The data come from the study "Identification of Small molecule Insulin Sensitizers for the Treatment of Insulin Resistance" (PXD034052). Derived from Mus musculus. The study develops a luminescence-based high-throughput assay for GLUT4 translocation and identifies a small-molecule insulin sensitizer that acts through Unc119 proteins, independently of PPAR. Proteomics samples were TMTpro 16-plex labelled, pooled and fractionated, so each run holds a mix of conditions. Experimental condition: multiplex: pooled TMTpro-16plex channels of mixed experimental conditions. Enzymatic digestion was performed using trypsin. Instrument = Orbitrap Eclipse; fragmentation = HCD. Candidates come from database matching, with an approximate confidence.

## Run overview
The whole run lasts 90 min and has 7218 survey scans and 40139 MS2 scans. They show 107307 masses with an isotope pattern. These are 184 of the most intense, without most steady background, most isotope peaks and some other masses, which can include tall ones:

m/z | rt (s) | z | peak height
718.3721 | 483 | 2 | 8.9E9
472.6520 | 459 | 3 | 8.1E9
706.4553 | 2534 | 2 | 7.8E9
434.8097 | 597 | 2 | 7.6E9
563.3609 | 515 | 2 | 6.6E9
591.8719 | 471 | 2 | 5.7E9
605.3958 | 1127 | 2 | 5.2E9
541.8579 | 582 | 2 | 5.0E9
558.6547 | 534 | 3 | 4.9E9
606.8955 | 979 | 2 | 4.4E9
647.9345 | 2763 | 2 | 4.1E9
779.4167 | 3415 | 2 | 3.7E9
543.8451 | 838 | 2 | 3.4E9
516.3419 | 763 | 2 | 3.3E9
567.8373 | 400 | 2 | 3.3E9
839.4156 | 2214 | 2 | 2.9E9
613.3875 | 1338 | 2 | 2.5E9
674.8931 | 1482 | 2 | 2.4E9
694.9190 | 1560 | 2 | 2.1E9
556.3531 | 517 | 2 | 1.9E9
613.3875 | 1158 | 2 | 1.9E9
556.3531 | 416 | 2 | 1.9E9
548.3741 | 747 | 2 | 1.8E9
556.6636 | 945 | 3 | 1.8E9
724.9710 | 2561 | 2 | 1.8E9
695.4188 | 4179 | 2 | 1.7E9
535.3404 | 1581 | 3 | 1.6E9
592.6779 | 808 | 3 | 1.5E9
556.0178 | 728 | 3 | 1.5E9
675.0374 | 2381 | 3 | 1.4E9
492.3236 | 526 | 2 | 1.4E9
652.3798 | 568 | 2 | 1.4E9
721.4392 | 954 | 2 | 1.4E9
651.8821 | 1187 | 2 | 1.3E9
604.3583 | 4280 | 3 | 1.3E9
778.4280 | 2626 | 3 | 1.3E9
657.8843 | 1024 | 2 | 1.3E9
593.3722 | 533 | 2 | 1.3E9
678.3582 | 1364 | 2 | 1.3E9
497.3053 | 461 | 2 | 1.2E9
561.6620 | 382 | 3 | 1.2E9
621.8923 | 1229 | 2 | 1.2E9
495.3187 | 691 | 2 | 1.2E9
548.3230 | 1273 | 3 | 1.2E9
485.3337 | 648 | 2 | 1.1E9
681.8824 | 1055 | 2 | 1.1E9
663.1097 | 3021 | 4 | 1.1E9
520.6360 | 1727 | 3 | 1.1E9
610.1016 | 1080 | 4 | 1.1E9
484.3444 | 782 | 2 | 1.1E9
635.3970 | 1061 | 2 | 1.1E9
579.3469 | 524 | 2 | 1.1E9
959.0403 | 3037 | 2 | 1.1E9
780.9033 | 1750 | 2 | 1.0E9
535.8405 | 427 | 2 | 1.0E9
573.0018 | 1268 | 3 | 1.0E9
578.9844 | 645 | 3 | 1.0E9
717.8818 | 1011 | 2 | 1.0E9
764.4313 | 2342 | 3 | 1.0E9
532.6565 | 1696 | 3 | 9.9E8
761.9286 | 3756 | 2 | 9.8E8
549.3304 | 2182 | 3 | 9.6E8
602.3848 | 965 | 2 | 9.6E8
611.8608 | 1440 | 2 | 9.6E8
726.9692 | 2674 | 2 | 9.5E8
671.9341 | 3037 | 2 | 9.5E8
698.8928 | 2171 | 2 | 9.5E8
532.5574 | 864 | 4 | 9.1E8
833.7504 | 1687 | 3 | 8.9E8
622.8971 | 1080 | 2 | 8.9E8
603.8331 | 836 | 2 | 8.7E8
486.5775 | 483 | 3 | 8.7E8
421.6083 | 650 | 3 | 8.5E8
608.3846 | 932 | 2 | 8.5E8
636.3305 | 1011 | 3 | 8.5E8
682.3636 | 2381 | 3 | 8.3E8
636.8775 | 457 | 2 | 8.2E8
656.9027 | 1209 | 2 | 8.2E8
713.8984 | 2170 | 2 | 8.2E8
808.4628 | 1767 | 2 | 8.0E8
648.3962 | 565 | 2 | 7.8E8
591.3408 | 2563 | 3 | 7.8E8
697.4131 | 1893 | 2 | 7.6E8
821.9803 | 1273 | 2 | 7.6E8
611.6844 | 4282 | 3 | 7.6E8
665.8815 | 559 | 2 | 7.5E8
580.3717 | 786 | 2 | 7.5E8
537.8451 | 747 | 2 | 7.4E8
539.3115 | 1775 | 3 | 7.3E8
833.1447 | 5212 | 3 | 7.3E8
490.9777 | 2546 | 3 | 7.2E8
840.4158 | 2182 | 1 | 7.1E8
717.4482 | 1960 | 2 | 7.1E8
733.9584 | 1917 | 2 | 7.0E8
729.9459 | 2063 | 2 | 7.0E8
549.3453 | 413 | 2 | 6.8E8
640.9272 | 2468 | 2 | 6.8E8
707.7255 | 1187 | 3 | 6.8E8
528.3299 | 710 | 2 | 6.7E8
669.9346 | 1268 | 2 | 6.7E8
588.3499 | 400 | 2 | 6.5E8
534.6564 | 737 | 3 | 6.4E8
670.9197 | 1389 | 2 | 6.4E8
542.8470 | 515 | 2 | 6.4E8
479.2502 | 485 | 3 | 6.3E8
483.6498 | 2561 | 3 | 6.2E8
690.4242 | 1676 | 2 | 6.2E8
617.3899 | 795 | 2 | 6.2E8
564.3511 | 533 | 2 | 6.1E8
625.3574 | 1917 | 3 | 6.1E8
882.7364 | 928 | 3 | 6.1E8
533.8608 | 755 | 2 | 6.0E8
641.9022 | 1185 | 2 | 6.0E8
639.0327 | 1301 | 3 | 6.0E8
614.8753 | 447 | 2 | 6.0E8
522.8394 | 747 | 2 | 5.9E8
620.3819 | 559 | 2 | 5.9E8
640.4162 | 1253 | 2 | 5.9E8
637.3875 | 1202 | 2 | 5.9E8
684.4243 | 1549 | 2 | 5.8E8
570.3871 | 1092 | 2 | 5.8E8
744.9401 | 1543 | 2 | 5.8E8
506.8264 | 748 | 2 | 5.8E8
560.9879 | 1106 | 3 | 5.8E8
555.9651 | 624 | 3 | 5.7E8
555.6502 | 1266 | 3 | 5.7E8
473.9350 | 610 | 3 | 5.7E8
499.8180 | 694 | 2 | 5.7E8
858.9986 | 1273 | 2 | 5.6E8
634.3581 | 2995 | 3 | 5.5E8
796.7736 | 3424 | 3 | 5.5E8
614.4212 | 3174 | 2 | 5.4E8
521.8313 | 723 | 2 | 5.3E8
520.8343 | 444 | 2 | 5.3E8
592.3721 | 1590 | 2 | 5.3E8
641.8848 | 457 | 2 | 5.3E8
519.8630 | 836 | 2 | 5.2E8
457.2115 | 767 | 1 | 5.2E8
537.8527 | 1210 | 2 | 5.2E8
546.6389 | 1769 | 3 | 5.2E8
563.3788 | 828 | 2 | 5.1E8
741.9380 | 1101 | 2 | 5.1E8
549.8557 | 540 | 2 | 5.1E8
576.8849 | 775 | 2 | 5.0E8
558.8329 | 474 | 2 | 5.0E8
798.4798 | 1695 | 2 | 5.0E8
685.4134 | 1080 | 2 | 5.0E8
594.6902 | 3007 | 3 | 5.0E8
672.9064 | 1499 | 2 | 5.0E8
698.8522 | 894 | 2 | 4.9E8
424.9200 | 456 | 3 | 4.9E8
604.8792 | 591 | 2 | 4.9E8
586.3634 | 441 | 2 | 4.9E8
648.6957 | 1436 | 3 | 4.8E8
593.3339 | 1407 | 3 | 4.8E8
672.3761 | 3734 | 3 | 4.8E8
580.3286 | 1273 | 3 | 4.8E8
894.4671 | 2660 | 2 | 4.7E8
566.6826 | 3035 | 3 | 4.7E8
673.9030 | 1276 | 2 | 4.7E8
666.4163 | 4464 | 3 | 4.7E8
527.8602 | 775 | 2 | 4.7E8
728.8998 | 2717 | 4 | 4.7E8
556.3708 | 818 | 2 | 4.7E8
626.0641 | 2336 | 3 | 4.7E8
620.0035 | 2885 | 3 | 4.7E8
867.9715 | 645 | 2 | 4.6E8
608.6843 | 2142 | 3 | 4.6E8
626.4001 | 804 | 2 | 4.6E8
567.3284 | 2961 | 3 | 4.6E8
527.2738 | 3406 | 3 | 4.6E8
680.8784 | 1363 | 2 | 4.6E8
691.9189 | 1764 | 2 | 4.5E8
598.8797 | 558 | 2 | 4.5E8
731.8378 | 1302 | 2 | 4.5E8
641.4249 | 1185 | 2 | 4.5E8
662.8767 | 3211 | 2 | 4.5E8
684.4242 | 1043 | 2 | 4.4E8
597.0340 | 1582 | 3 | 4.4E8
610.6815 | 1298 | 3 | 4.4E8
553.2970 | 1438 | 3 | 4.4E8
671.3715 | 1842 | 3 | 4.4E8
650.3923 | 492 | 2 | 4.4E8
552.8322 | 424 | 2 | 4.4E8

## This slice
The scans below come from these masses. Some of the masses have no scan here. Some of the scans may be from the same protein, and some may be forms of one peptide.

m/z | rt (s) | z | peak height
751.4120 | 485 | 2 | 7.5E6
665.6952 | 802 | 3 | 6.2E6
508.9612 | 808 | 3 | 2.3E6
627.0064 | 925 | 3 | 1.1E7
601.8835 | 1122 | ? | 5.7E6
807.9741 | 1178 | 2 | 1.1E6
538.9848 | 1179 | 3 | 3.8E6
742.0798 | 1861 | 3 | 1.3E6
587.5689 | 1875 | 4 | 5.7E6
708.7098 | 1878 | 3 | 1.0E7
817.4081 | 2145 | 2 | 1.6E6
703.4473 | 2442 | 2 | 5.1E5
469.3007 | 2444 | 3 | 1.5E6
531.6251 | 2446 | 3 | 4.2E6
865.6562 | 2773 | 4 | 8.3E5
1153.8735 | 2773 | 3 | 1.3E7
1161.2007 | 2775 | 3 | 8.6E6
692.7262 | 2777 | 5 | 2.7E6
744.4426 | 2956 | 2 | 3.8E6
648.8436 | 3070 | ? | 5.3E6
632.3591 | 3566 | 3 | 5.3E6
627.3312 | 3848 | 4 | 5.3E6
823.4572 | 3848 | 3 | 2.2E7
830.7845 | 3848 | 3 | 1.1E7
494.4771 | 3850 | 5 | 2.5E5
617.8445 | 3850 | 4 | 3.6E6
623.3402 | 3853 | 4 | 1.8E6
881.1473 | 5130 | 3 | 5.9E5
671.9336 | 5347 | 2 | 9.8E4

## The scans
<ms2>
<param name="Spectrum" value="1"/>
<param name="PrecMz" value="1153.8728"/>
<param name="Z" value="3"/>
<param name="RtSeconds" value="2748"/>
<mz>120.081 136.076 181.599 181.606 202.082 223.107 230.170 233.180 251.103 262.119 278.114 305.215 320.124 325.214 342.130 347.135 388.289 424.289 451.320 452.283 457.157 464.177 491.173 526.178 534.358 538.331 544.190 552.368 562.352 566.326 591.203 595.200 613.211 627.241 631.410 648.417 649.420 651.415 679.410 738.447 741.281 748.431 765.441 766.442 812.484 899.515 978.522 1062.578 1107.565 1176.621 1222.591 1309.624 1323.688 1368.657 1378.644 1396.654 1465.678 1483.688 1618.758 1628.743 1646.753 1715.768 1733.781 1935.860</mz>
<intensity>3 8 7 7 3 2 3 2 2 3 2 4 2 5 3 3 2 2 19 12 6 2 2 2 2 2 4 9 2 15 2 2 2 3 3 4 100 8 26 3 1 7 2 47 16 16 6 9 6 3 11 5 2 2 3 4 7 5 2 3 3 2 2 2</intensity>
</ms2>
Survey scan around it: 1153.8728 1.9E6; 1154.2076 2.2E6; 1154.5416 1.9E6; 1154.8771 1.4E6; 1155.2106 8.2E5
Annotated peaks: 451.32 y1, 552.37 y2, 649.42 y3, 325.21 y3(2+), 812.48 y4, 899.52 y5, 1062.58 y6, 1176.62 y7, 1323.69 y8, 452.28 b1, 566.33 b2, 679.41 b3, 766.44 b4, 978.52 b6, 1107.57 b7, 1222.59 b8, 1309.62 b9, 1396.65 b10, 1483.69 b11, 1646.75 b12, 1733.78 b13, 534.36 y2-H2O, 631.41 y3-H2O, 748.43 b4-H2O, 1378.64 b10-H2O, 1465.68 b11-H2O, 1628.74 b12-H2O, 1715.77 b13-H2O, 424.29 a1, 538.33 a2, 651.42 a3, 738.45 a4, 1368.66 a10, 1618.76 a12, 202.08 int(SN), 223.11 int(SY-CO), 251.10 int(SY), 262.12 int(FN), 278.11 int(NY), 342.13 int(PDE), 457.16 int(PDED), 464.18 int(NSDF), 544.19 int(PDEDS), 120.08 Imm-F, 136.08 Imm-Y, 305.22 tag ion
Putative peptide: [TMTpro]-FNISPDEDSSSYSSNSDFNYSYPTK[TMTpro]
ID confidence: confident
Lower-ranked matches: none
Source protein: Sodium-coupled neutral amino acid symporter 2 (Slc38a2, Q8CFE6)

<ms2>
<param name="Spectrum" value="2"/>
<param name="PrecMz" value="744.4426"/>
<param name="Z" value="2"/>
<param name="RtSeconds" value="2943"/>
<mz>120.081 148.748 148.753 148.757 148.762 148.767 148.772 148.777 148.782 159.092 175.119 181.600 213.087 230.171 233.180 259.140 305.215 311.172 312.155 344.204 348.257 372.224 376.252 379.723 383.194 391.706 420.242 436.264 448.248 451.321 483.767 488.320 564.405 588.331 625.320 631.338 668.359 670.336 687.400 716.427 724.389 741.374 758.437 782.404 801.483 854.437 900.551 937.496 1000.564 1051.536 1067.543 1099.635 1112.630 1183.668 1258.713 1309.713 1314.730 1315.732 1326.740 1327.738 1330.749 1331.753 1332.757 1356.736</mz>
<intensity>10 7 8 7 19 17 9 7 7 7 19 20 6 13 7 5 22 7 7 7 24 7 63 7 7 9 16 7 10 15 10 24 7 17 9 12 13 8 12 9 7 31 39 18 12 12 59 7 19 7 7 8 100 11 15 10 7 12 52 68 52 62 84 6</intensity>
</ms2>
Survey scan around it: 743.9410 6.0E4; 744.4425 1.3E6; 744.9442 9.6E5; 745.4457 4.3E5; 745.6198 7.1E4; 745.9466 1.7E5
Annotated peaks: 175.12 y1, 488.32 y4, 801.48 y7, 900.55 y8, 1112.63 y10, 376.25 b1, 588.33 b3, 687.40 b4, 758.44 b5, 1000.56 b7, 1099.64 b8, 259.14 y2-NH3, 372.22 y3-NH3, 348.26 a1, 312.16 int(PDV), 383.19 int(PDVA), 625.32 int(PDVAIE), 305.22 tag ion
Putative peptide: [TMTpro]-APDVAIEVLTR
ID confidence: confident
Lower-ranked matches: none
Source protein: Homeobox protein cut-like 1 (Cux1, P53564)

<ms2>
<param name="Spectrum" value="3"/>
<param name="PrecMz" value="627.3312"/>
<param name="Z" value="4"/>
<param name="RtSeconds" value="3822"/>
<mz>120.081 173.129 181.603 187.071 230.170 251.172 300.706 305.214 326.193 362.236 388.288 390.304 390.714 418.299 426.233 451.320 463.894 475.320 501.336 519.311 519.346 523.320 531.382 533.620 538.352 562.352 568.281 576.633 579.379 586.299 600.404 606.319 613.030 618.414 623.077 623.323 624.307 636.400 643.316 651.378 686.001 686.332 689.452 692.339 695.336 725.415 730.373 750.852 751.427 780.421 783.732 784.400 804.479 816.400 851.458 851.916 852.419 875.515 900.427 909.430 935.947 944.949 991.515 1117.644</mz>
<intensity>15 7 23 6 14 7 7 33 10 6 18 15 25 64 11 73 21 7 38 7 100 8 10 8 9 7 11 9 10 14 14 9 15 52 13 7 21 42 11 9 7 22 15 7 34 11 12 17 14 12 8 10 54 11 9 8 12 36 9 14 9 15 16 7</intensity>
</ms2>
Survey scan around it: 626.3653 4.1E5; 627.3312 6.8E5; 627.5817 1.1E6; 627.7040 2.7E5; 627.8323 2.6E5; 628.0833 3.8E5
Annotated peaks: 451.32 y1, 579.38 y2, 636.40 y3, 751.43 y4, 695.34 y9(2+), 816.40 y11(2+), 851.92 y12(2+), 909.43 y13(2+), 944.95 y14(2+), 418.30 b1, 519.35 b2, 618.41 b3, 689.45 b4, 804.48 b5, 875.52 b6, 1117.64 b8, 562.35 y2-NH3, 686.33 y9-H2O(2+), 750.85 y10-H2O(2+), 900.43 y13-H2O(2+), 935.95 y14-H2O(2+), 501.34 b2-H2O, 600.40 b3-H2O, 390.30 a1, 623.08 p-NH3(4+), 187.07 int(AD), 120.08 Imm-F, 305.21 tag ion, 623.32 p-NH3(4+)+i, 852.42 y12(2+)+i
Putative peptide: [TMTpro]-LTVADALEPVQFEDGQK[TMTpro] + a calcium ion in place of two protons (+37.947 Da) (site open)
ID confidence: probable
Lower-ranked matches: none
Source protein: cAMP-dependent protein kinase type I-alpha regulatory subunit (Prkar1a, Q9DBC7)

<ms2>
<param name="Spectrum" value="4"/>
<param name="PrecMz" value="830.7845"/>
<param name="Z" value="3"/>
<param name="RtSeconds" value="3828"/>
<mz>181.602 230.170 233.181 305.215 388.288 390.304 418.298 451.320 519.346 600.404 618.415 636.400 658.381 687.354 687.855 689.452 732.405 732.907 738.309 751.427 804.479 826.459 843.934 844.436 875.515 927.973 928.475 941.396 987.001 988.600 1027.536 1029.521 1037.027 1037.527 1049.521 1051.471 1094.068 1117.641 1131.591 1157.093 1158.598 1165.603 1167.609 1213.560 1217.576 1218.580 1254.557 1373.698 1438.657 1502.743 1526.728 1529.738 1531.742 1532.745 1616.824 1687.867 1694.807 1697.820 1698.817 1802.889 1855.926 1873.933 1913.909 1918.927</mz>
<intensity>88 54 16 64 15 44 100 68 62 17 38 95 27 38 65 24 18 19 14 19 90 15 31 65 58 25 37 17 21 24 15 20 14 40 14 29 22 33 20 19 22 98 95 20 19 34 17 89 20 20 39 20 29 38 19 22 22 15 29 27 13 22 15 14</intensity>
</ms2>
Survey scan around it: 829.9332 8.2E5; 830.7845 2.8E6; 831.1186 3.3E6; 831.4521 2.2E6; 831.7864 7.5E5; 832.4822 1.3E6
Against scan 3, the neutral mass is about 15.96 Da lighter. Shared peaks include that scan's b3, b4, b5, b6, b8, y1, y3 and y4. Moved by the same mass, divided by the ion's charge: scan 3's y9(2+) to 687.35, y12(2+) to 843.93.
Annotated peaks: 451.32 y1, 636.40 y3, 751.43 y4, 1049.52 y6, 1373.70 y9, 687.35 y9(2+), 1502.74 y10, 843.93 y12(2+), 1037.03 y16(2+), 418.30 b1, 519.35 b2, 618.42 b3, 689.45 b4, 804.48 b5, 875.52 b6, 988.60 b7, 1117.64 b8, 600.40 b3-H2O, 390.30 a1, 738.31 int(PVQFE[Cation:Na]D), 305.22 tag ion
Putative peptide: [TMTpro]-LTVADALEPVQFEDGQK[TMTpro] + a sodium ion in place of a proton (+21.982 Da) (site open)
ID confidence: probable
Lower-ranked matches: none
Source protein: cAMP-dependent protein kinase type I-alpha regulatory subunit (Prkar1a, Q9DBC7)

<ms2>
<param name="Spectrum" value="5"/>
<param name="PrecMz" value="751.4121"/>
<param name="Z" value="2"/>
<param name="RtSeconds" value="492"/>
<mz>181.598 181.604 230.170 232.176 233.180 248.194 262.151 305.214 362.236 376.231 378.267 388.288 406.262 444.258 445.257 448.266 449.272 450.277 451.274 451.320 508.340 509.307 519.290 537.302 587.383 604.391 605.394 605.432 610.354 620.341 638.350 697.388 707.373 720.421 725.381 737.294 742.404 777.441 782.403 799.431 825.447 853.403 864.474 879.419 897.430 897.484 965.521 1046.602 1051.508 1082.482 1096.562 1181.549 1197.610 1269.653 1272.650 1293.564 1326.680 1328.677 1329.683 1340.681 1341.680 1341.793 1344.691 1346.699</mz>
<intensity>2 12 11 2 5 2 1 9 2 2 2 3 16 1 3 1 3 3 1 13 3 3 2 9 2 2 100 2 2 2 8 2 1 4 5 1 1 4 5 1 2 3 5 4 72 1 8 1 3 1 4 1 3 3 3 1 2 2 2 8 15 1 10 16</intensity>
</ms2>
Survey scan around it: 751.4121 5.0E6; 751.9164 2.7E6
Annotated peaks: 451.32 y1, 508.34 y2, 605.39 y3, 720.42 y4, 777.44 y5, 864.47 y6, 965.52 y7, 1096.56 y8, 406.26 b1, 537.30 b2, 638.35 b3, 725.38 b4, 782.40 b5, 897.43 b6, 1051.51 b8, 587.38 y3-H2O, 519.29 b2-H2O, 620.34 b3-H2O, 707.37 b4-H2O, 879.42 b6-H2O, 378.27 a1, 509.31 a2, 610.35 a3, 697.39 a4, 742.40 p-H2O(2+), 305.21 tag ion
Putative peptide: [TMTpro]-TMTSGDPGK[TMTpro]
ID confidence: confident
Lower-ranked matches: none
Source protein: Retinoic acid early-inducible protein 1-epsilon (Raet1e, Q9CZQ6)

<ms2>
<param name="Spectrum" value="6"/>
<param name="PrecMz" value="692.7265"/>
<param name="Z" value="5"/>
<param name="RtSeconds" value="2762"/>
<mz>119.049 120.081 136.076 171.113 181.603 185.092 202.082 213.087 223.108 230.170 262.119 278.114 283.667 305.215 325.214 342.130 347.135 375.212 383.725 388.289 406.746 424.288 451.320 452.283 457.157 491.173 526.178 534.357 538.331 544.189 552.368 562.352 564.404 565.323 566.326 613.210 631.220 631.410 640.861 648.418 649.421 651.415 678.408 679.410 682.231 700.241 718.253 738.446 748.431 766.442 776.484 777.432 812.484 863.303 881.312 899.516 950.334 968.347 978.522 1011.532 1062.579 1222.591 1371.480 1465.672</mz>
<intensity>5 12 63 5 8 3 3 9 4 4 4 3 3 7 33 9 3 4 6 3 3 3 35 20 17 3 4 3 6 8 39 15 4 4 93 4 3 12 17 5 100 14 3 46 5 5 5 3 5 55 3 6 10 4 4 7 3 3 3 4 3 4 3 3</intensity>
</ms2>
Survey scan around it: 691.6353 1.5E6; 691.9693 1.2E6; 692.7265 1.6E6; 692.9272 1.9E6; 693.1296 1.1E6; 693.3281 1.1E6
Same neutral mass as scan 1, in a different charge state and at about the same time. The peaks in common include that scan's b8, y1, y2, y3, y3(2+), y4, y5 and y6.
Annotated peaks: 451.32 y1, 552.37 y2, 649.42 y3, 325.21 y3(2+), 812.48 y4, 406.75 y4(2+), 899.52 y5, 1062.58 y6, 452.28 b1, 566.33 b2, 679.41 b3, 766.44 b4, 978.52 b6, 1222.59 b8, 534.36 y2-H2O, 631.41 y3-H2O, 748.43 b4-H2O, 1465.67 b11-H2O, 424.29 a1, 538.33 a2, 651.42 a3, 738.45 a4, 185.09 int(SP), 202.08 int(SN), 213.09 int(PD), 262.12 int(FN), 278.11 int(NY), 342.13 int(PDE), 457.16 int(PDED), 544.19 int(PDEDS), 631.22 int(PDEDSS), 120.08 Imm-F, 136.08 Imm-Y, 305.22 tag ion
Putative peptide: [TMTpro]-FNISPDEDSSSYSSNSDFNYSYPTK[TMTpro]
ID confidence: confident
Lower-ranked matches: none
Source protein: Sodium-coupled neutral amino acid symporter 2 (Slc38a2, Q8CFE6)

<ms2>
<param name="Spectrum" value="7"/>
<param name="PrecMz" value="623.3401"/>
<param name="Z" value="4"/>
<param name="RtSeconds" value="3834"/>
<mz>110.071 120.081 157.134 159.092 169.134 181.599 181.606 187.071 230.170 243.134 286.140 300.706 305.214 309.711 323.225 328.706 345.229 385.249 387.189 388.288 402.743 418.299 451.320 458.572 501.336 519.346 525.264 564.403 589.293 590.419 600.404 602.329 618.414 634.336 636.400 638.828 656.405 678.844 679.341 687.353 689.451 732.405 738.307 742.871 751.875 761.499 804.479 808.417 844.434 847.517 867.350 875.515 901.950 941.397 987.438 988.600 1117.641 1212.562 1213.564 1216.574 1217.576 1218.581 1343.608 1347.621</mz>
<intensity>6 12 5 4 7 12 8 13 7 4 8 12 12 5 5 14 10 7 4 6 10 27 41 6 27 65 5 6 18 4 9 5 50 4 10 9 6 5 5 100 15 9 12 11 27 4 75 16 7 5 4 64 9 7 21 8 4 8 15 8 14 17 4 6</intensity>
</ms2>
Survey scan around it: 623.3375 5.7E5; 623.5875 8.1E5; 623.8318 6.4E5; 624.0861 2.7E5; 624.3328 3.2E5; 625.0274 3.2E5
Same neutral mass as scan 4, at another charge and at about the same time. Shared peaks include scan 4's b4, b5, b6, b7, b8, y1, y3 and y9(2+).
Annotated peaks: 451.32 y1, 636.40 y3, 525.26 y6(2+), 589.29 y7(2+), 638.83 y8(2+), 687.35 y9(2+), 751.88 y10(2+), 808.42 y11(2+), 418.30 b1, 519.35 b2, 618.41 b3, 689.45 b4, 804.48 b5, 875.52 b6, 988.60 b7, 1117.64 b8, 678.84 y9-NH3(2+), 742.87 y10-H2O(2+), 501.34 b2-H2O, 600.40 b3-H2O, 590.42 a3, 847.52 a6, 187.07 int(AD), 243.13 int(LE), 286.14 int(VAD), 387.19 int(TVAD), 738.31 int(PVQFE[Cation:Na]D), 120.08 Imm-F, 305.21 tag ion, 679.34 y9-NH3(2+)+i
Putative peptide: [TMTpro]-LTVADALEPVQFEDGQK[TMTpro] + a sodium ion in place of a proton (+21.982 Da) (site open)
ID confidence: probable
Lower-ranked matches: none
Source protein: cAMP-dependent protein kinase type I-alpha regulatory subunit (Prkar1a, Q9DBC7)

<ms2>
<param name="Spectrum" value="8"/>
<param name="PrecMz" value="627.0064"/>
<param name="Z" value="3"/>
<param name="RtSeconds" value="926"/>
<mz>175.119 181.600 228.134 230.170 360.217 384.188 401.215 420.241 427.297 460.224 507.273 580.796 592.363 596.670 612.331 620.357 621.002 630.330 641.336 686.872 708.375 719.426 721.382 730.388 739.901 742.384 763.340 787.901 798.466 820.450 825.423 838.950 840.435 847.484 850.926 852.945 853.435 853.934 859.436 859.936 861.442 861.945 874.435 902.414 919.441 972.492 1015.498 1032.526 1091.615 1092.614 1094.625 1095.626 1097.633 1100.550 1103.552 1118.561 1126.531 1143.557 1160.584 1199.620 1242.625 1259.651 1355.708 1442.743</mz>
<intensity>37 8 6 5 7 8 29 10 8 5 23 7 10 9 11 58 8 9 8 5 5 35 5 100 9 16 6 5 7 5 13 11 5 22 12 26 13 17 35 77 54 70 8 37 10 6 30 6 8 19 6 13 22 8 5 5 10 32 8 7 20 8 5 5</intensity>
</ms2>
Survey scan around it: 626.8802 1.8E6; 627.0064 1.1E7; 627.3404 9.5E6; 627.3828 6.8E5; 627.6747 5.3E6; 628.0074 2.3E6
Annotated peaks: 175.12 y1, 401.22 y3, 919.44 y7, 460.22 y7(2+), 1032.53 y8, 1160.58 y9, 580.80 y9(2+), 1259.65 y10, 630.33 y10(2+), 686.87 y11(2+), 730.39 y12(2+), 420.24 b1, 507.27 b2, 620.36 b3, 719.43 b4, 847.48 b5, 739.90 b10(2+), 852.95 b12(2+), 384.19 y3-NH3, 641.34 y5-NH3, 742.38 y6-NH3, 902.41 y7-NH3, 1015.50 y8-NH3, 1143.56 y9-NH3, 1242.63 y10-NH3, 1355.71 y11-NH3, 1442.74 y12-NH3, 721.38 y12-H2O(2+), 592.36 a3, 621.00 p-H2O(3+), 228.13 int(VQ)
Putative peptide: [TMTpro]-DSIVQLC[Carbamidomethyl]TTRPER
ID confidence: confident
Lower-ranked matches: none
Source protein: cAMP-dependent protein kinase type I-alpha regulatory subunit (Prkar1a, Q9DBC7)

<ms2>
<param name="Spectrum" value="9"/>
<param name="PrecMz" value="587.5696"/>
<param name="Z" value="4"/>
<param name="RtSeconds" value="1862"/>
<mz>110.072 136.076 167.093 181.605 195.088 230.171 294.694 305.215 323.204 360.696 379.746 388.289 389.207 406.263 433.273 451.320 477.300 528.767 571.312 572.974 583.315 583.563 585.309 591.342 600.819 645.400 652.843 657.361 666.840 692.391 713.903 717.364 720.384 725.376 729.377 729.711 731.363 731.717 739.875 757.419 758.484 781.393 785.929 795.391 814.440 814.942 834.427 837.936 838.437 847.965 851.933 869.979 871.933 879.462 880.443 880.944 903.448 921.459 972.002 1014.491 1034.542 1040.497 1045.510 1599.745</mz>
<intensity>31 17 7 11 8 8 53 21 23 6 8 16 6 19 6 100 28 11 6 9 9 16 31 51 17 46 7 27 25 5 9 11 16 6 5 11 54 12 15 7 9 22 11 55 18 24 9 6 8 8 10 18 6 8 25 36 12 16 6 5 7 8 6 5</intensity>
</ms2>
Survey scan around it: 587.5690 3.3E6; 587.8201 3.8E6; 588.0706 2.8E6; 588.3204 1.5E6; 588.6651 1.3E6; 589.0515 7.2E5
Annotated peaks: 451.32 y1, 294.69 y2(2+), 645.40 y3, 323.20 y3(2+), 758.48 y4, 379.75 y4(2+), 600.82 y7(2+), 657.36 y8(2+), 713.90 y9(2+), 757.42 y10(2+), 785.93 y11(2+), 814.44 y12(2+), 406.26 b1, 477.30 b2, 591.34 b3, 720.38 b4, 834.43 b6, 921.46 b7, 1034.54 b8, 903.45 b7-H2O, 692.39 a4, 583.32 p-NH3(4+), 167.09 int(GH-CO), 195.09 int(GH), 110.07 Imm-H, 136.08 Imm-Y, 305.22 tag ion, 583.56 p-NH3(4+)+i, 814.94 y12(2+)+i
Putative peptide: [TMTpro]-TANEGGSLLYEQLGHK[TMTpro] with a sodium ion in place of a proton (+21.982 Da) (unlocalised)
ID confidence: probable
Lower-ranked matches: none
Source protein: Sodium-coupled neutral amino acid symporter 2 (Slc38a2, Q8CFE6)

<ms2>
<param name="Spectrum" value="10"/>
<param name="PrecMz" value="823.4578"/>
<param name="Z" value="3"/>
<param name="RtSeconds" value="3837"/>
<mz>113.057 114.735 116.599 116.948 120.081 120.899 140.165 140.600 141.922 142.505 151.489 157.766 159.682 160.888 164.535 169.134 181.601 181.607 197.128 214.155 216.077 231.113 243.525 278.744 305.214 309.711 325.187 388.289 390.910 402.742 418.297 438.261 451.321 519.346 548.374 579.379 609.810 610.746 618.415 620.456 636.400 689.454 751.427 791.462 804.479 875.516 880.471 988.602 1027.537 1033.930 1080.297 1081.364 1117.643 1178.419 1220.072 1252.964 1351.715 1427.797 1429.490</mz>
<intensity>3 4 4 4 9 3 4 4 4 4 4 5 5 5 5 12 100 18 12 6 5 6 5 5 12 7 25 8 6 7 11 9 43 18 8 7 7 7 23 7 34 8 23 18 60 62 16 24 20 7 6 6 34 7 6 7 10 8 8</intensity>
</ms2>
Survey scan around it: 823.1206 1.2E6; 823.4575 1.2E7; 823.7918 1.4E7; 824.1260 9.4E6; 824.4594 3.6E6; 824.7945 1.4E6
Compared with scan 7, the neutral mass is about 21.98 Da lighter. Shared peaks include that scan's b3, b4, b5, b6, b7, b8, y1 and y3.
Annotated peaks: 451.32 y1, 579.38 y2, 636.40 y3, 751.43 y4, 880.47 y5, 1027.54 y6, 1351.72 y9, 418.30 b1, 519.35 b2, 618.42 b3, 689.45 b4, 804.48 b5, 875.52 b6, 988.60 b7, 1117.64 b8, 169.13 int(PV-CO), 197.13 int(PV), 325.19 int(PVQ), 120.08 Imm-F, 305.21 tag ion
Putative peptide: [TMTpro]-LTVADALEPVQFEDGQK[TMTpro]
ID confidence: confident
Lower-ranked matches: none
Source protein: cAMP-dependent protein kinase type I-alpha regulatory subunit (Prkar1a, Q9DBC7)

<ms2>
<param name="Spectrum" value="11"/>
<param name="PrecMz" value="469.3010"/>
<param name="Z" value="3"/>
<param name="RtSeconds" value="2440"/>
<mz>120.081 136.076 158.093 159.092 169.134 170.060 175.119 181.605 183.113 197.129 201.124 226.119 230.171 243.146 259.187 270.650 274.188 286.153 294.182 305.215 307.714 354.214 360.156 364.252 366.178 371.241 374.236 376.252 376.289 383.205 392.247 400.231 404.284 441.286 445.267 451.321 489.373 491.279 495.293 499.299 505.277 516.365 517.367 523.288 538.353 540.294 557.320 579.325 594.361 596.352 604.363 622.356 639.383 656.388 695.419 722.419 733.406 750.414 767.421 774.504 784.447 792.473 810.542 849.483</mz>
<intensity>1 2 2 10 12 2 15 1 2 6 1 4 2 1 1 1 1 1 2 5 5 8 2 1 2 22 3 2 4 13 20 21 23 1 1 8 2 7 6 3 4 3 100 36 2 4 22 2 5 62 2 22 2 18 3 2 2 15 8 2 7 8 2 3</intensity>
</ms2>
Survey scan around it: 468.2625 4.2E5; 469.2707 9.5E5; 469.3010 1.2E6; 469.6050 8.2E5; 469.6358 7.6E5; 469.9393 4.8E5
Annotated peaks: 175.12 y1, 400.23 y3, 499.30 y4, 596.35 y5, 695.42 y6, 792.47 y7, 445.27 y8(2+), 404.28 b1, 517.37 b2, 810.54 b5, 158.09 y1-NH3, 286.15 y2-NH3, 383.21 y3-NH3, 579.33 y5-NH3, 376.29 a1, 489.37 a2, 169.13 int(PV-CO), 197.13 int(PV), 226.12 int(PQ), 294.18 int(PPV), 305.22 tag ion
Putative peptide: [TMTpro]-VLPPVPVPQR
ID confidence: confident
Lower-ranked matches: none
Source protein: Mannosyl-oligosaccharide 1,2-alpha-mannosidase IB (Man1a2, P39098)

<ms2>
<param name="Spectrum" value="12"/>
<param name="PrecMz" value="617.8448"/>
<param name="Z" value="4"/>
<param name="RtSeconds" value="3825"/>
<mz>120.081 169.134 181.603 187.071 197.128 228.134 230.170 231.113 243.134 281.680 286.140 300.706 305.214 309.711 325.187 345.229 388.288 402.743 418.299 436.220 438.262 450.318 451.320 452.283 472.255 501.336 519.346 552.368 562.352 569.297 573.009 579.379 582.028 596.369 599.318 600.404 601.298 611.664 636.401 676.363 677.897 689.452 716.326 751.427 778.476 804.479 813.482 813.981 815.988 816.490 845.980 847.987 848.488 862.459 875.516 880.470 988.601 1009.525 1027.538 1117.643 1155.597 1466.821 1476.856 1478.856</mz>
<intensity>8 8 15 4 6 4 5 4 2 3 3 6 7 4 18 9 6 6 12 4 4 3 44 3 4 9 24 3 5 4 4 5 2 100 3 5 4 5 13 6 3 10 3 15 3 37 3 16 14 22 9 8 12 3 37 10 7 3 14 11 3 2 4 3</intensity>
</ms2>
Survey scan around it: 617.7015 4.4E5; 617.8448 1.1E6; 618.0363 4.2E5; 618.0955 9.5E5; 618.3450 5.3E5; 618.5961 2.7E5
Same neutral mass as scan 10, in a different charge state and at about the same time. The peaks in common include that scan's b7, b8, y1, y2, y3, y4, y5 and y6.
Annotated peaks: 451.32 y1, 579.38 y2, 636.40 y3, 751.43 y4, 880.47 y5, 1027.54 y6, 1155.60 y7, 676.36 y9(2+), 418.30 b1, 519.35 b2, 689.45 b4, 804.48 b5, 875.52 b6, 988.60 b7, 1117.64 b8, 562.35 y2-NH3, 281.68 y2-NH3(2+), 862.46 y5-H2O, 1009.53 y6-H2O, 569.30 y7-H2O(2+), 501.34 b2-H2O, 600.40 b3-H2O, 169.13 int(PV-CO), 187.07 int(AD), 197.13 int(PV), 228.13 int(VQ), 243.13 int(LE), 286.14 int(VAD), 325.19 int(PVQ), 472.26 int(PVQF), 601.30 int(PVQFE), 716.33 int(PVQFED), 120.08 Imm-F, 305.21 tag ion
Putative peptide: [TMTpro]-LTVADALEPVQFEDGQK[TMTpro]
ID confidence: confident
Lower-ranked matches: none
Source protein: cAMP-dependent protein kinase type I-alpha regulatory subunit (Prkar1a, Q9DBC7)

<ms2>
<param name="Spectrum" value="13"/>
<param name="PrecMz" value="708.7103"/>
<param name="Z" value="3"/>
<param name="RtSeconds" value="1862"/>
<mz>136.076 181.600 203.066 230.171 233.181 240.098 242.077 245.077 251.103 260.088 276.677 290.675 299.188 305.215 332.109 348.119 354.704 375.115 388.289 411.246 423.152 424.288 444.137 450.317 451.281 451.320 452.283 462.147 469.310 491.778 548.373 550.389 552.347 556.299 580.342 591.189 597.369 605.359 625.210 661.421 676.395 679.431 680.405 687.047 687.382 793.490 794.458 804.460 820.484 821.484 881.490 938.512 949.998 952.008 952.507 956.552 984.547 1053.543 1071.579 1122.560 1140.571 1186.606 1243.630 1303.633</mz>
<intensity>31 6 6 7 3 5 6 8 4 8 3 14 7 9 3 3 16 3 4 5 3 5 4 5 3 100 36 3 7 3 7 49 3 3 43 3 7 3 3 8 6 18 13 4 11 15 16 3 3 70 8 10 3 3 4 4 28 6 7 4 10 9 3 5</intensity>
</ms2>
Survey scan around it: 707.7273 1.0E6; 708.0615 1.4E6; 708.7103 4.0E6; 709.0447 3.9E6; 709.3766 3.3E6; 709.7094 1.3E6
Annotated peaks: 451.32 y1, 550.39 y2, 679.43 y3, 794.46 y4, 881.49 y5, 938.51 y6, 1053.54 y7, 1140.57 y8, 1303.63 y9, 452.28 b1, 580.34 b2, 821.48 b4, 984.55 b5, 1071.58 b6, 1186.61 b7, 1243.63 b8, 661.42 y3-H2O, 1122.56 y8-H2O, 804.46 b4-NH3, 424.29 a1, 552.35 a2, 680.41 a3, 793.49 a4, 956.55 a5, 203.07 int(SD), 242.08 int(SDG-H2O), 245.08 int(DE), 251.10 int(YS), 260.09 int(SDG), 332.11 int(SDE), 375.12 int(DGSD), 423.15 int(YSDG), 136.08 Imm-Y, 305.22 tag ion
Putative peptide: [TMTpro]-FQQIYSDGSDEVK[TMTpro]
ID confidence: confident
Lower-ranked matches: none
Source protein: Protein SGT1 homolog (Sugt1, Q9CX34)

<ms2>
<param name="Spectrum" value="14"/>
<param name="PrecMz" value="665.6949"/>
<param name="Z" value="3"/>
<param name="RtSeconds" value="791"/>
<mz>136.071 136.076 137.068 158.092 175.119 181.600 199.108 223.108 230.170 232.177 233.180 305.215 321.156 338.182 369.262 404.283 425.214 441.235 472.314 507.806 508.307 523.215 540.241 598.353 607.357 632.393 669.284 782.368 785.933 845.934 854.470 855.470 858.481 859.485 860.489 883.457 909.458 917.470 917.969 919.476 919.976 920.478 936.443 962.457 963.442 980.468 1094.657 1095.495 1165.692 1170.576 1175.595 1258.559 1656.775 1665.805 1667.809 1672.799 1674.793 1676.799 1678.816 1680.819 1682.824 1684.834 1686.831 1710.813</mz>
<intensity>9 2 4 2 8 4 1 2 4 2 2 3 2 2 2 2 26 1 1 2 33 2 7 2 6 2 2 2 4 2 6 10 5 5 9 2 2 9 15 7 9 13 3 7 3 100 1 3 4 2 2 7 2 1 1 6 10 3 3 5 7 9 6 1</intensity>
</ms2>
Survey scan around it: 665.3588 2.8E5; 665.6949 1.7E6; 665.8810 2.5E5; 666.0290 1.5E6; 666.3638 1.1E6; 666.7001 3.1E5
Annotated peaks: 175.12 y1, 338.18 y2, 425.21 y3, 540.24 y4, 669.28 y5, 782.37 y6, 980.47 y8, 1095.50 y9, 1258.56 y10, 369.26 b1(2+), 508.31 b3(2+), 607.36 b5(2+), 785.93 b8(2+), 158.09 y1-NH3, 321.16 y2-NH3, 523.22 y4-NH3, 962.46 y8-H2O, 963.44 y8-NH3, 1094.66 b4-H2O, 598.35 b5-H2O(2+), 199.11 int(PT), 441.24 int(PTIE), 136.08 Imm-Y, 305.22 tag ion
Putative peptide: [TMTpro]-K[TMTpro]YDPTIEDSYR
ID confidence: confident
Lower-ranked matches: none
Source protein: Ras-related protein Rap-1A (Rap1a, P62835) (or a close relative)

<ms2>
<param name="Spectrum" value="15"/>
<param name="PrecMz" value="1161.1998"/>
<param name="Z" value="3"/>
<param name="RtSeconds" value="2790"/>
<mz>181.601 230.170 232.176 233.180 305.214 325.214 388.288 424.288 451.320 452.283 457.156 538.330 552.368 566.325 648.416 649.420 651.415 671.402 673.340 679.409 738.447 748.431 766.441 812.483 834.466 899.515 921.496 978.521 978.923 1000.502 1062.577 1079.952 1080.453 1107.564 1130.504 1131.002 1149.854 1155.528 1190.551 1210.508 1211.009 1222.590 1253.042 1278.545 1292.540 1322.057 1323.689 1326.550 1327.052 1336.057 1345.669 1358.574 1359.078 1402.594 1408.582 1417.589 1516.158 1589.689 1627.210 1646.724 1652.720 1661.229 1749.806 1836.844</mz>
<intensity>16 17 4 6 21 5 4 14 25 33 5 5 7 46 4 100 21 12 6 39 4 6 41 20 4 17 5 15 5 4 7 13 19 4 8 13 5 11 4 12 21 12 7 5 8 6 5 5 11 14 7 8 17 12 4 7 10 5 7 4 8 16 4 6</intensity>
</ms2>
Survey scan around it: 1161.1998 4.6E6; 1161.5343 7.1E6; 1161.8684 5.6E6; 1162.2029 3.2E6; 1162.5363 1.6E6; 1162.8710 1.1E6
Against scan 1, this peptide measures about 21.98 Da heavier. Recurring here: that scan's y1, y2, y3, y3(2+), y4, y5, y6 and y8.
Annotated peaks: 451.32 y1, 552.37 y2, 649.42 y3, 325.21 y3(2+), 812.48 y4, 899.52 y5, 1062.58 y6, 1323.69 y8, 1130.50 y17(2+), 1358.57 y21(2+), 452.28 b1, 566.33 b2, 679.41 b3, 766.44 b4, 978.52 b6, 1107.56 b7, 1222.59 b8, 748.43 b4-H2O, 424.29 a1, 538.33 a2, 651.42 a3, 738.45 a4, 1155.53 p-NH3(3+), 457.16 int(PDED), 305.21 tag ion, 1131.00 y17(2+)+i, 1359.08 y21(2+)+i
Putative peptide: [TMTpro]-FNISPDEDSSSYSSNSDFNYSYPTK[TMTpro] with a sodium ion in place of a proton (+21.982 Da) (unlocalised)
ID confidence: probable
Lower-ranked matches: none
Source protein: Sodium-coupled neutral amino acid symporter 2 (Slc38a2, Q8CFE6)

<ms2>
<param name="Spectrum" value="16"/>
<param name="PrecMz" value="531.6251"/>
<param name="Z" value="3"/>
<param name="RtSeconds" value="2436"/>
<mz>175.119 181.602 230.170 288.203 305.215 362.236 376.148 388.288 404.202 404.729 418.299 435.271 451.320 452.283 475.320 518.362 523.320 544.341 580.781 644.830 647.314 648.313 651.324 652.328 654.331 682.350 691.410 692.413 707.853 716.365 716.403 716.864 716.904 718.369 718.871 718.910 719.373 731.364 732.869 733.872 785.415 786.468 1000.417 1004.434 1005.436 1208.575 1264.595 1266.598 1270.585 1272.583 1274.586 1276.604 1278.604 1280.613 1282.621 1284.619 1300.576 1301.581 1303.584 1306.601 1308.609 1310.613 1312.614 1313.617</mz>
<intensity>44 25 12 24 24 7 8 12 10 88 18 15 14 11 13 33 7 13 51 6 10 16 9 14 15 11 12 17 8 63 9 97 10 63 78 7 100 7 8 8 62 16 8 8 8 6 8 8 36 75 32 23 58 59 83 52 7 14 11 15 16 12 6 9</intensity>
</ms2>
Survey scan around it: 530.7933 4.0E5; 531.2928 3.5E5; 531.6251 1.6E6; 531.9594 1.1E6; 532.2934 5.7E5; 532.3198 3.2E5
Annotated peaks: no assignments
Putative peptide: unidentified

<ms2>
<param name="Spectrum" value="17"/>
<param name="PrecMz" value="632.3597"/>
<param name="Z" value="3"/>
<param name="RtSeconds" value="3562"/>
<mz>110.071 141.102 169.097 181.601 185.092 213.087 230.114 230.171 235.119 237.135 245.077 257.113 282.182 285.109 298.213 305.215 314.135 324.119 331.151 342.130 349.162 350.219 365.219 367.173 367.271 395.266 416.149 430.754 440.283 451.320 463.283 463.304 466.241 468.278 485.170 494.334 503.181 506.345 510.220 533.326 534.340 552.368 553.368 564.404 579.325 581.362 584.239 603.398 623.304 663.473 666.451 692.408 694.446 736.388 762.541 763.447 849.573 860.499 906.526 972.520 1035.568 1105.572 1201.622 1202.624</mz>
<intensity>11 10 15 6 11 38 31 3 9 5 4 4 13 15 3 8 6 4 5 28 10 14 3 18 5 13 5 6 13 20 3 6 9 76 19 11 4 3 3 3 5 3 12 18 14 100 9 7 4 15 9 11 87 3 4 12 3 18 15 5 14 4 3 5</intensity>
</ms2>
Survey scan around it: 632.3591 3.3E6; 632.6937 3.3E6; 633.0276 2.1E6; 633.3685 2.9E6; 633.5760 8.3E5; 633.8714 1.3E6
Annotated peaks: 230.11 y2, 367.17 y3, 466.24 y4, 579.33 y5, 692.41 y6, 763.45 y7, 860.50 y8, 430.75 y8(2+), 1201.62 y11, 468.28 b1, 581.36 b2, 694.45 b3, 906.53 b5, 1035.57 b6, 213.09 y2-NH3, 349.16 y3-H2O, 972.52 y9-NH3, 440.28 a1, 553.37 a2, 666.45 a3, 141.10 int(PA-CO), 169.10 int(PA), 235.12 int(HP), 237.14 int(VH), 245.08 int(DE), 282.18 int(PAI), 298.21 int(AII), 324.12 int(PDE-H2O), 342.13 int(PDE), 350.22 int(IVH), 395.27 int(PAII), 463.30 int(IIVH), 494.33 int(PAIIV), 510.22 int(PDEPA), 623.30 int(PDEPAI), 110.07 Imm-H, 305.22 tag ion
Putative peptide: [TMTpro]-YILPDEPAIIVHPN
ID confidence: confident
Lower-ranked matches: none
Source protein: Cell division cycle and apoptosis regulator protein 1 (Ccar1, Q8CH18)

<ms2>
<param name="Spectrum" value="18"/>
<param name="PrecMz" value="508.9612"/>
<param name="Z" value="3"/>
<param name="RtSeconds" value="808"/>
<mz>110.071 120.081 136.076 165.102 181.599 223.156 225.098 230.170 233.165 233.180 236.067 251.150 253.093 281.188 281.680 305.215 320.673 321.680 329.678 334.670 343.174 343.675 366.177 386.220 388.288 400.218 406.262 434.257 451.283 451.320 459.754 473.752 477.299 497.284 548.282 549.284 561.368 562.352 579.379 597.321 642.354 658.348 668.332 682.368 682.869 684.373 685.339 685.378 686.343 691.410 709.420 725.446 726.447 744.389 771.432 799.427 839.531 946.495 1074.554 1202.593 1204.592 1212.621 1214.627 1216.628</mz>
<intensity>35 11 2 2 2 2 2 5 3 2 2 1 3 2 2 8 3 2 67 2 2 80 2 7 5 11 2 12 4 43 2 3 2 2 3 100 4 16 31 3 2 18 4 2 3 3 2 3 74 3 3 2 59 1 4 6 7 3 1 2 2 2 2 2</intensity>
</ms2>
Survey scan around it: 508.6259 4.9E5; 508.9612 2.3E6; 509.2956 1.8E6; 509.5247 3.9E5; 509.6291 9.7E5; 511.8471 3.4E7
Annotated peaks: 451.32 y1, 579.38 y2, 726.45 y3, 839.53 y4, 434.26 b1, 549.28 b2, 686.34 b3, 343.68 b3(2+), 799.43 b4, 400.22 b4(2+), 946.50 b5, 473.75 b5(2+), 1074.55 b6, 561.37 y2-H2O, 562.35 y2-NH3, 281.68 y2-NH3(2+), 709.42 y3-NH3, 668.33 b3-H2O, 334.67 b3-H2O(2+), 406.26 a1, 658.35 a3, 771.43 a4, 223.16 int(HI-CO), 225.10 int(DH-CO), 251.15 int(HI), 253.09 int(DH), 366.18 int(DHI), 110.07 Imm-H, 120.08 Imm-F, 305.22 tag ion
Putative peptide: [TMTpro]-EDHIFQK[TMTpro]
ID confidence: confident
Lower-ranked matches: none
Source protein: Programmed cell death protein 2 (Pdcd2, P46718)

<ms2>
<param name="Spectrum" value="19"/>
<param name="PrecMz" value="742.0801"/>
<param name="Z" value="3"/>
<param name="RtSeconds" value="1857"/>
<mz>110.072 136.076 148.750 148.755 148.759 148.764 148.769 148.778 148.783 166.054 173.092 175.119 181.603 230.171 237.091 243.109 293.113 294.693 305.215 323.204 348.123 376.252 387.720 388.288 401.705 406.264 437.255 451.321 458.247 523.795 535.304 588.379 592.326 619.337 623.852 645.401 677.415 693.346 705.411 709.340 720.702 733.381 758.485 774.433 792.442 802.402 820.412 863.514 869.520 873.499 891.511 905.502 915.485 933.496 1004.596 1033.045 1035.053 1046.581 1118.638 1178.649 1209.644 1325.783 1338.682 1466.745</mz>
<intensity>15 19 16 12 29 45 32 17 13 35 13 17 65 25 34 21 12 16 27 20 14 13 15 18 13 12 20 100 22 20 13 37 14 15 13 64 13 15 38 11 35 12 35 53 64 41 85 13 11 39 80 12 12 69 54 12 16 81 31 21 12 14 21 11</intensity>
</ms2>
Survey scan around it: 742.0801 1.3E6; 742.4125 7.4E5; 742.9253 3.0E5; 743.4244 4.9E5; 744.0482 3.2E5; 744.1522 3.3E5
Relative to scan 9, this peptide measures about 123.03 Da lighter. The peaks in common include scan 9's y1, y2(2+), y3, y3(2+) and y4.
Annotated peaks: 451.32 y1, 588.38 y2, 294.69 y2(2+), 645.40 y3, 323.20 y3(2+), 758.49 y4, 1178.65 y7, 376.25 b1, 619.34 b3, 733.38 b5, 820.41 b6, 933.50 b7, 1046.58 b8, 1209.64 b9, 1338.68 b10, 1466.75 b11, 869.52 y5-NH3, 802.40 b6-H2O, 915.49 b7-H2O, 905.50 a7, 110.07 Imm-H, 136.08 Imm-Y, 305.22 tag ion
Putative peptide: [TMTpro]-ANEGGSLLYEQLGHK[TMTpro]
ID confidence: confident
Lower-ranked matches: none
Source protein: Sodium-coupled neutral amino acid symporter 2 (Slc38a2, Q8CFE6)

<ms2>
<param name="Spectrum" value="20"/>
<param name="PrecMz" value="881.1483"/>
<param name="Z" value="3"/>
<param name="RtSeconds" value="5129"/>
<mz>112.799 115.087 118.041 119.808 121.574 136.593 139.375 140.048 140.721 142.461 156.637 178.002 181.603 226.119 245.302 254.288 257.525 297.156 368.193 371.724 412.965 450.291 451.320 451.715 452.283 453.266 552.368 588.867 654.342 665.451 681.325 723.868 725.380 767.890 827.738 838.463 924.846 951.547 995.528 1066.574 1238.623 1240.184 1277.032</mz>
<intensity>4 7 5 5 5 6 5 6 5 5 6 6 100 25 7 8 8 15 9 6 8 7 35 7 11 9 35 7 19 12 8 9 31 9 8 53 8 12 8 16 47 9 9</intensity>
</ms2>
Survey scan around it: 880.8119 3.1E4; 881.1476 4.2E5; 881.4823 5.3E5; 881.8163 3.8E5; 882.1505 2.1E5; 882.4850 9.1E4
Annotated peaks: 451.32 y1, 552.37 y2, 665.45 y3, 452.28 b1, 654.34 b3, 725.38 b4, 838.46 b5, 951.55 b6, 1066.57 b7, 1238.62 b9, 453.27 y5-H2O(2+), 226.12 int(PQ), 297.16 int(PQA), 368.19 int(PQAA)
Putative peptide: [TMTpro]-FSDALIDGDPQAALEELTK[TMTpro]
ID confidence: confident
Lower-ranked matches: none
Source protein: Protein SGT1 homolog (Sugt1, Q9CX34)

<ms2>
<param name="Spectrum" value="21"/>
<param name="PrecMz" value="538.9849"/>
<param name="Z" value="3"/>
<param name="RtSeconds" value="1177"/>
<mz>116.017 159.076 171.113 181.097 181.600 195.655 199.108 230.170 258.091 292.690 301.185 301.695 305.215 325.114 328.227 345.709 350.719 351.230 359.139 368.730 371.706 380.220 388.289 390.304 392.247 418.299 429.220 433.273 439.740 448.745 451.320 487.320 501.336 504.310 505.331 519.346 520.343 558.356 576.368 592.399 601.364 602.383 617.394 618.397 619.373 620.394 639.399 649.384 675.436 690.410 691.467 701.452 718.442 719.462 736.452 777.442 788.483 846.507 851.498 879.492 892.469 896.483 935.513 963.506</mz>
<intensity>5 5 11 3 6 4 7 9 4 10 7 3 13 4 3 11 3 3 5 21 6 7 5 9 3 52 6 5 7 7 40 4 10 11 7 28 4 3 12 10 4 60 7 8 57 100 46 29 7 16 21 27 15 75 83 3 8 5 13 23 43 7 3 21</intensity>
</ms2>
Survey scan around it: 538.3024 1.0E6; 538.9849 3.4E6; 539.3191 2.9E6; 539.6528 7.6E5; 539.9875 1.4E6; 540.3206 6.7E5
Annotated peaks: 451.32 y1, 639.40 y3, 736.45 y4, 368.73 y4(2+), 896.48 y5, 448.75 y5(2+), 418.30 b1, 519.35 b2, 620.39 b3, 719.46 b4, 879.49 b5, 520.34 y2-H2O, 718.44 y4-H2O, 439.74 y5-H2O(2+), 501.34 b2-H2O, 602.38 b3-H2O, 701.45 b4-H2O, 390.30 a1, 592.40 a3, 691.47 a4, 851.50 a5, 171.11 int(PT-CO), 181.10 int(PT-H2O), 199.11 int(PT), 258.09 int(C[Carbamidomethyl]P), 359.14 int(C[Carbamidomethyl]PT), 305.22 tag ion
Putative peptide: [TMTpro]-LTTVC[Carbamidomethyl]PTSK[TMTpro]
ID confidence: confident
Lower-ranked matches: none
Source protein: Proto-oncogene tyrosine-protein kinase Src (Src, P05480)

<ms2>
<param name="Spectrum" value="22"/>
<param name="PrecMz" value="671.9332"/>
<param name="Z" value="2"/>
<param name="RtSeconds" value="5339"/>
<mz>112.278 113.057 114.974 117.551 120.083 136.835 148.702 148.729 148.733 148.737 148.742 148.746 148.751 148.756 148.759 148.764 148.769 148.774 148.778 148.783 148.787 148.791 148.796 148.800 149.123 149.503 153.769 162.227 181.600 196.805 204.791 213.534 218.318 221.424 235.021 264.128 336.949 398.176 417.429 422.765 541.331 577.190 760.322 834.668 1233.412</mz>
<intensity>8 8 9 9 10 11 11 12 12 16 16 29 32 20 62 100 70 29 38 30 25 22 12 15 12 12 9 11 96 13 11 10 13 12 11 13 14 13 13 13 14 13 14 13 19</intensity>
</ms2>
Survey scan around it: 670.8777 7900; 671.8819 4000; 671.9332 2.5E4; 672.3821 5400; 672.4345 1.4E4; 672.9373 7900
Annotated peaks: no assignments
Putative peptide: not identified

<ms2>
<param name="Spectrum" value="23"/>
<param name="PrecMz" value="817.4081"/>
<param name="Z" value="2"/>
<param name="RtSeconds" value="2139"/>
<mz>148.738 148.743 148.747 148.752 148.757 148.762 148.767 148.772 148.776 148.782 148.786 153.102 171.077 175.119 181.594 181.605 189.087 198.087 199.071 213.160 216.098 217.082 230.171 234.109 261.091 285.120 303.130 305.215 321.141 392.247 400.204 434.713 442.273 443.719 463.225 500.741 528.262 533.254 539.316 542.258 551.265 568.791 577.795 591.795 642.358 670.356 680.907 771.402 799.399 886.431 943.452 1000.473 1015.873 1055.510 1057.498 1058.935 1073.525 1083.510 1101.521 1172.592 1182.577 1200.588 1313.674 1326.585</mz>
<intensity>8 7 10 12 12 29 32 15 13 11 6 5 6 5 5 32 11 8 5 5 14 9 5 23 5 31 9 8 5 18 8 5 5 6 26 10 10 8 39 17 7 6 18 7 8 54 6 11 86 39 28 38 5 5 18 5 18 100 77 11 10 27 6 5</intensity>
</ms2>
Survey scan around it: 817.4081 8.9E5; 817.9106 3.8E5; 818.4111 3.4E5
Annotated peaks: 234.11 y2, 321.14 y3, 392.25 b1, 539.32 b2, 670.36 b3, 799.40 b4, 886.43 b5, 943.45 b6, 1000.47 b7, 1101.52 b8, 1200.59 b9, 1313.67 b10, 216.10 y2-H2O, 217.08 y2-NH3, 303.13 y3-H2O, 1083.51 b8-H2O, 1182.58 b9-H2O, 642.36 a3, 771.40 a4, 1073.53 a8, 1172.59 a9, 171.08 int(ST-H2O), 189.09 int(ST), 213.16 int(VL), 261.09 int(ME), 305.22 tag ion
Putative peptide: [TMTpro]-SFMESGGTVLSTN
ID confidence: confident
Lower-ranked matches: none
Source protein: Protein SGT1 homolog (Sugt1, Q9CX34)

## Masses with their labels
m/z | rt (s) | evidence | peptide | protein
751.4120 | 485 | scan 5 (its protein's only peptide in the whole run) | [TMTpro]-TMTSGDPGK[TMTpro] | Raet1e (rests on one peptide)
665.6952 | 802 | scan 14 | [TMTpro]-K[TMTpro]YDPTIEDSYR | Rap1a (or a close relative)
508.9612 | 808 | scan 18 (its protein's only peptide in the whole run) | [TMTpro]-EDHIFQK[TMTpro] | Pdcd2 (rests on one peptide)
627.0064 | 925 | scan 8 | [TMTpro]-DSIVQLC[Carbamidomethyl]TTRPER | Prkar1a
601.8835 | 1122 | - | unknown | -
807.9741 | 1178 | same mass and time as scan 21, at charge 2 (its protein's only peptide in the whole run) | [TMTpro]-LTTVC[Carbamidomethyl]PTSK[TMTpro] | Src (rests on one peptide)
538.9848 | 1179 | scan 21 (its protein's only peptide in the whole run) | [TMTpro]-LTTVC[Carbamidomethyl]PTSK[TMTpro] | Src (rests on one peptide)
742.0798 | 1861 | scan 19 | [TMTpro]-ANEGGSLLYEQLGHK[TMTpro] | Slc38a2
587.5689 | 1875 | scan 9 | [TMTpro]-TANEGGSLLYEQLGHK[TMTpro] plus a sodium ion in place of a proton (+21.982 Da), site not determined | Slc38a2
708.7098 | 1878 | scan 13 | [TMTpro]-FQQIYSDGSDEVK[TMTpro] | Sugt1
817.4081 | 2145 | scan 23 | [TMTpro]-SFMESGGTVLSTN | Sugt1
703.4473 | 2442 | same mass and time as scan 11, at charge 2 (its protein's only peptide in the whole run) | [TMTpro]-VLPPVPVPQR | Man1a2 (rests on one peptide)
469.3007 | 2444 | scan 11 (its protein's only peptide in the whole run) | [TMTpro]-VLPPVPVPQR | Man1a2 (rests on one peptide)
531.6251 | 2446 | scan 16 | unknown | -
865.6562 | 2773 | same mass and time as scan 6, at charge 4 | [TMTpro]-FNISPDEDSSSYSSNSDFNYSYPTK[TMTpro] | Slc38a2
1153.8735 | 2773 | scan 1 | [TMTpro]-FNISPDEDSSSYSSNSDFNYSYPTK[TMTpro] | Slc38a2
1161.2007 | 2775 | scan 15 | [TMTpro]-FNISPDEDSSSYSSNSDFNYSYPTK[TMTpro] plus a sodium ion in place of a proton (+21.982 Da), site not determined | Slc38a2
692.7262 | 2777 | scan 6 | [TMTpro]-FNISPDEDSSSYSSNSDFNYSYPTK[TMTpro] | Slc38a2
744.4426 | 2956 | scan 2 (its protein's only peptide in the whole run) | [TMTpro]-APDVAIEVLTR | Cux1 (rests on one peptide)
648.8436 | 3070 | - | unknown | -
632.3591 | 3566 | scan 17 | [TMTpro]-YILPDEPAIIVHPN | Ccar1
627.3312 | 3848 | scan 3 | [TMTpro]-LTVADALEPVQFEDGQK[TMTpro] with a calcium ion in place of two protons (+37.947 Da); the site is not settled | Prkar1a
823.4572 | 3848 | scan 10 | [TMTpro]-LTVADALEPVQFEDGQK[TMTpro] | Prkar1a
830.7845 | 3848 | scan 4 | [TMTpro]-LTVADALEPVQFEDGQK[TMTpro], carrying a sodium ion in place of a proton (+21.982 Da) at an undetermined site | Prkar1a
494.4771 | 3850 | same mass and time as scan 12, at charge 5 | [TMTpro]-LTVADALEPVQFEDGQK[TMTpro] | Prkar1a
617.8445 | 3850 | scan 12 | [TMTpro]-LTVADALEPVQFEDGQK[TMTpro] | Prkar1a
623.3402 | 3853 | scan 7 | [TMTpro]-LTVADALEPVQFEDGQK[TMTpro] and a sodium ion in place of a proton (+21.982 Da), position not fixed by the fragments | Prkar1a
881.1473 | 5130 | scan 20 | [TMTpro]-FSDALIDGDPQAALEELTK[TMTpro] | Sugt1
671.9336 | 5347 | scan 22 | unknown | -

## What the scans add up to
- Scans 1, 6, 9, 15 and 19: 3 peptides of Sodium-coupled neutral amino acid symporter 2 (Slc38a2, Q8CFE6). These scans cover residues 9-33 and 125-140 of its 504 residues.
- Scans 3, 4, 7, 8, 10 and 12: 2 peptides of cAMP-dependent protein kinase type I-alpha regulatory subunit (Prkar1a, Q9DBC7). These scans cover residues 33-45 and 265-281 of its 381 residues.
- Scans 13, 20 and 23: 3 peptides of Protein SGT1 homolog (Sugt1, Q9CX34). These scans cover residues 18-36, 284-296 and 302-314 of its 336 residues.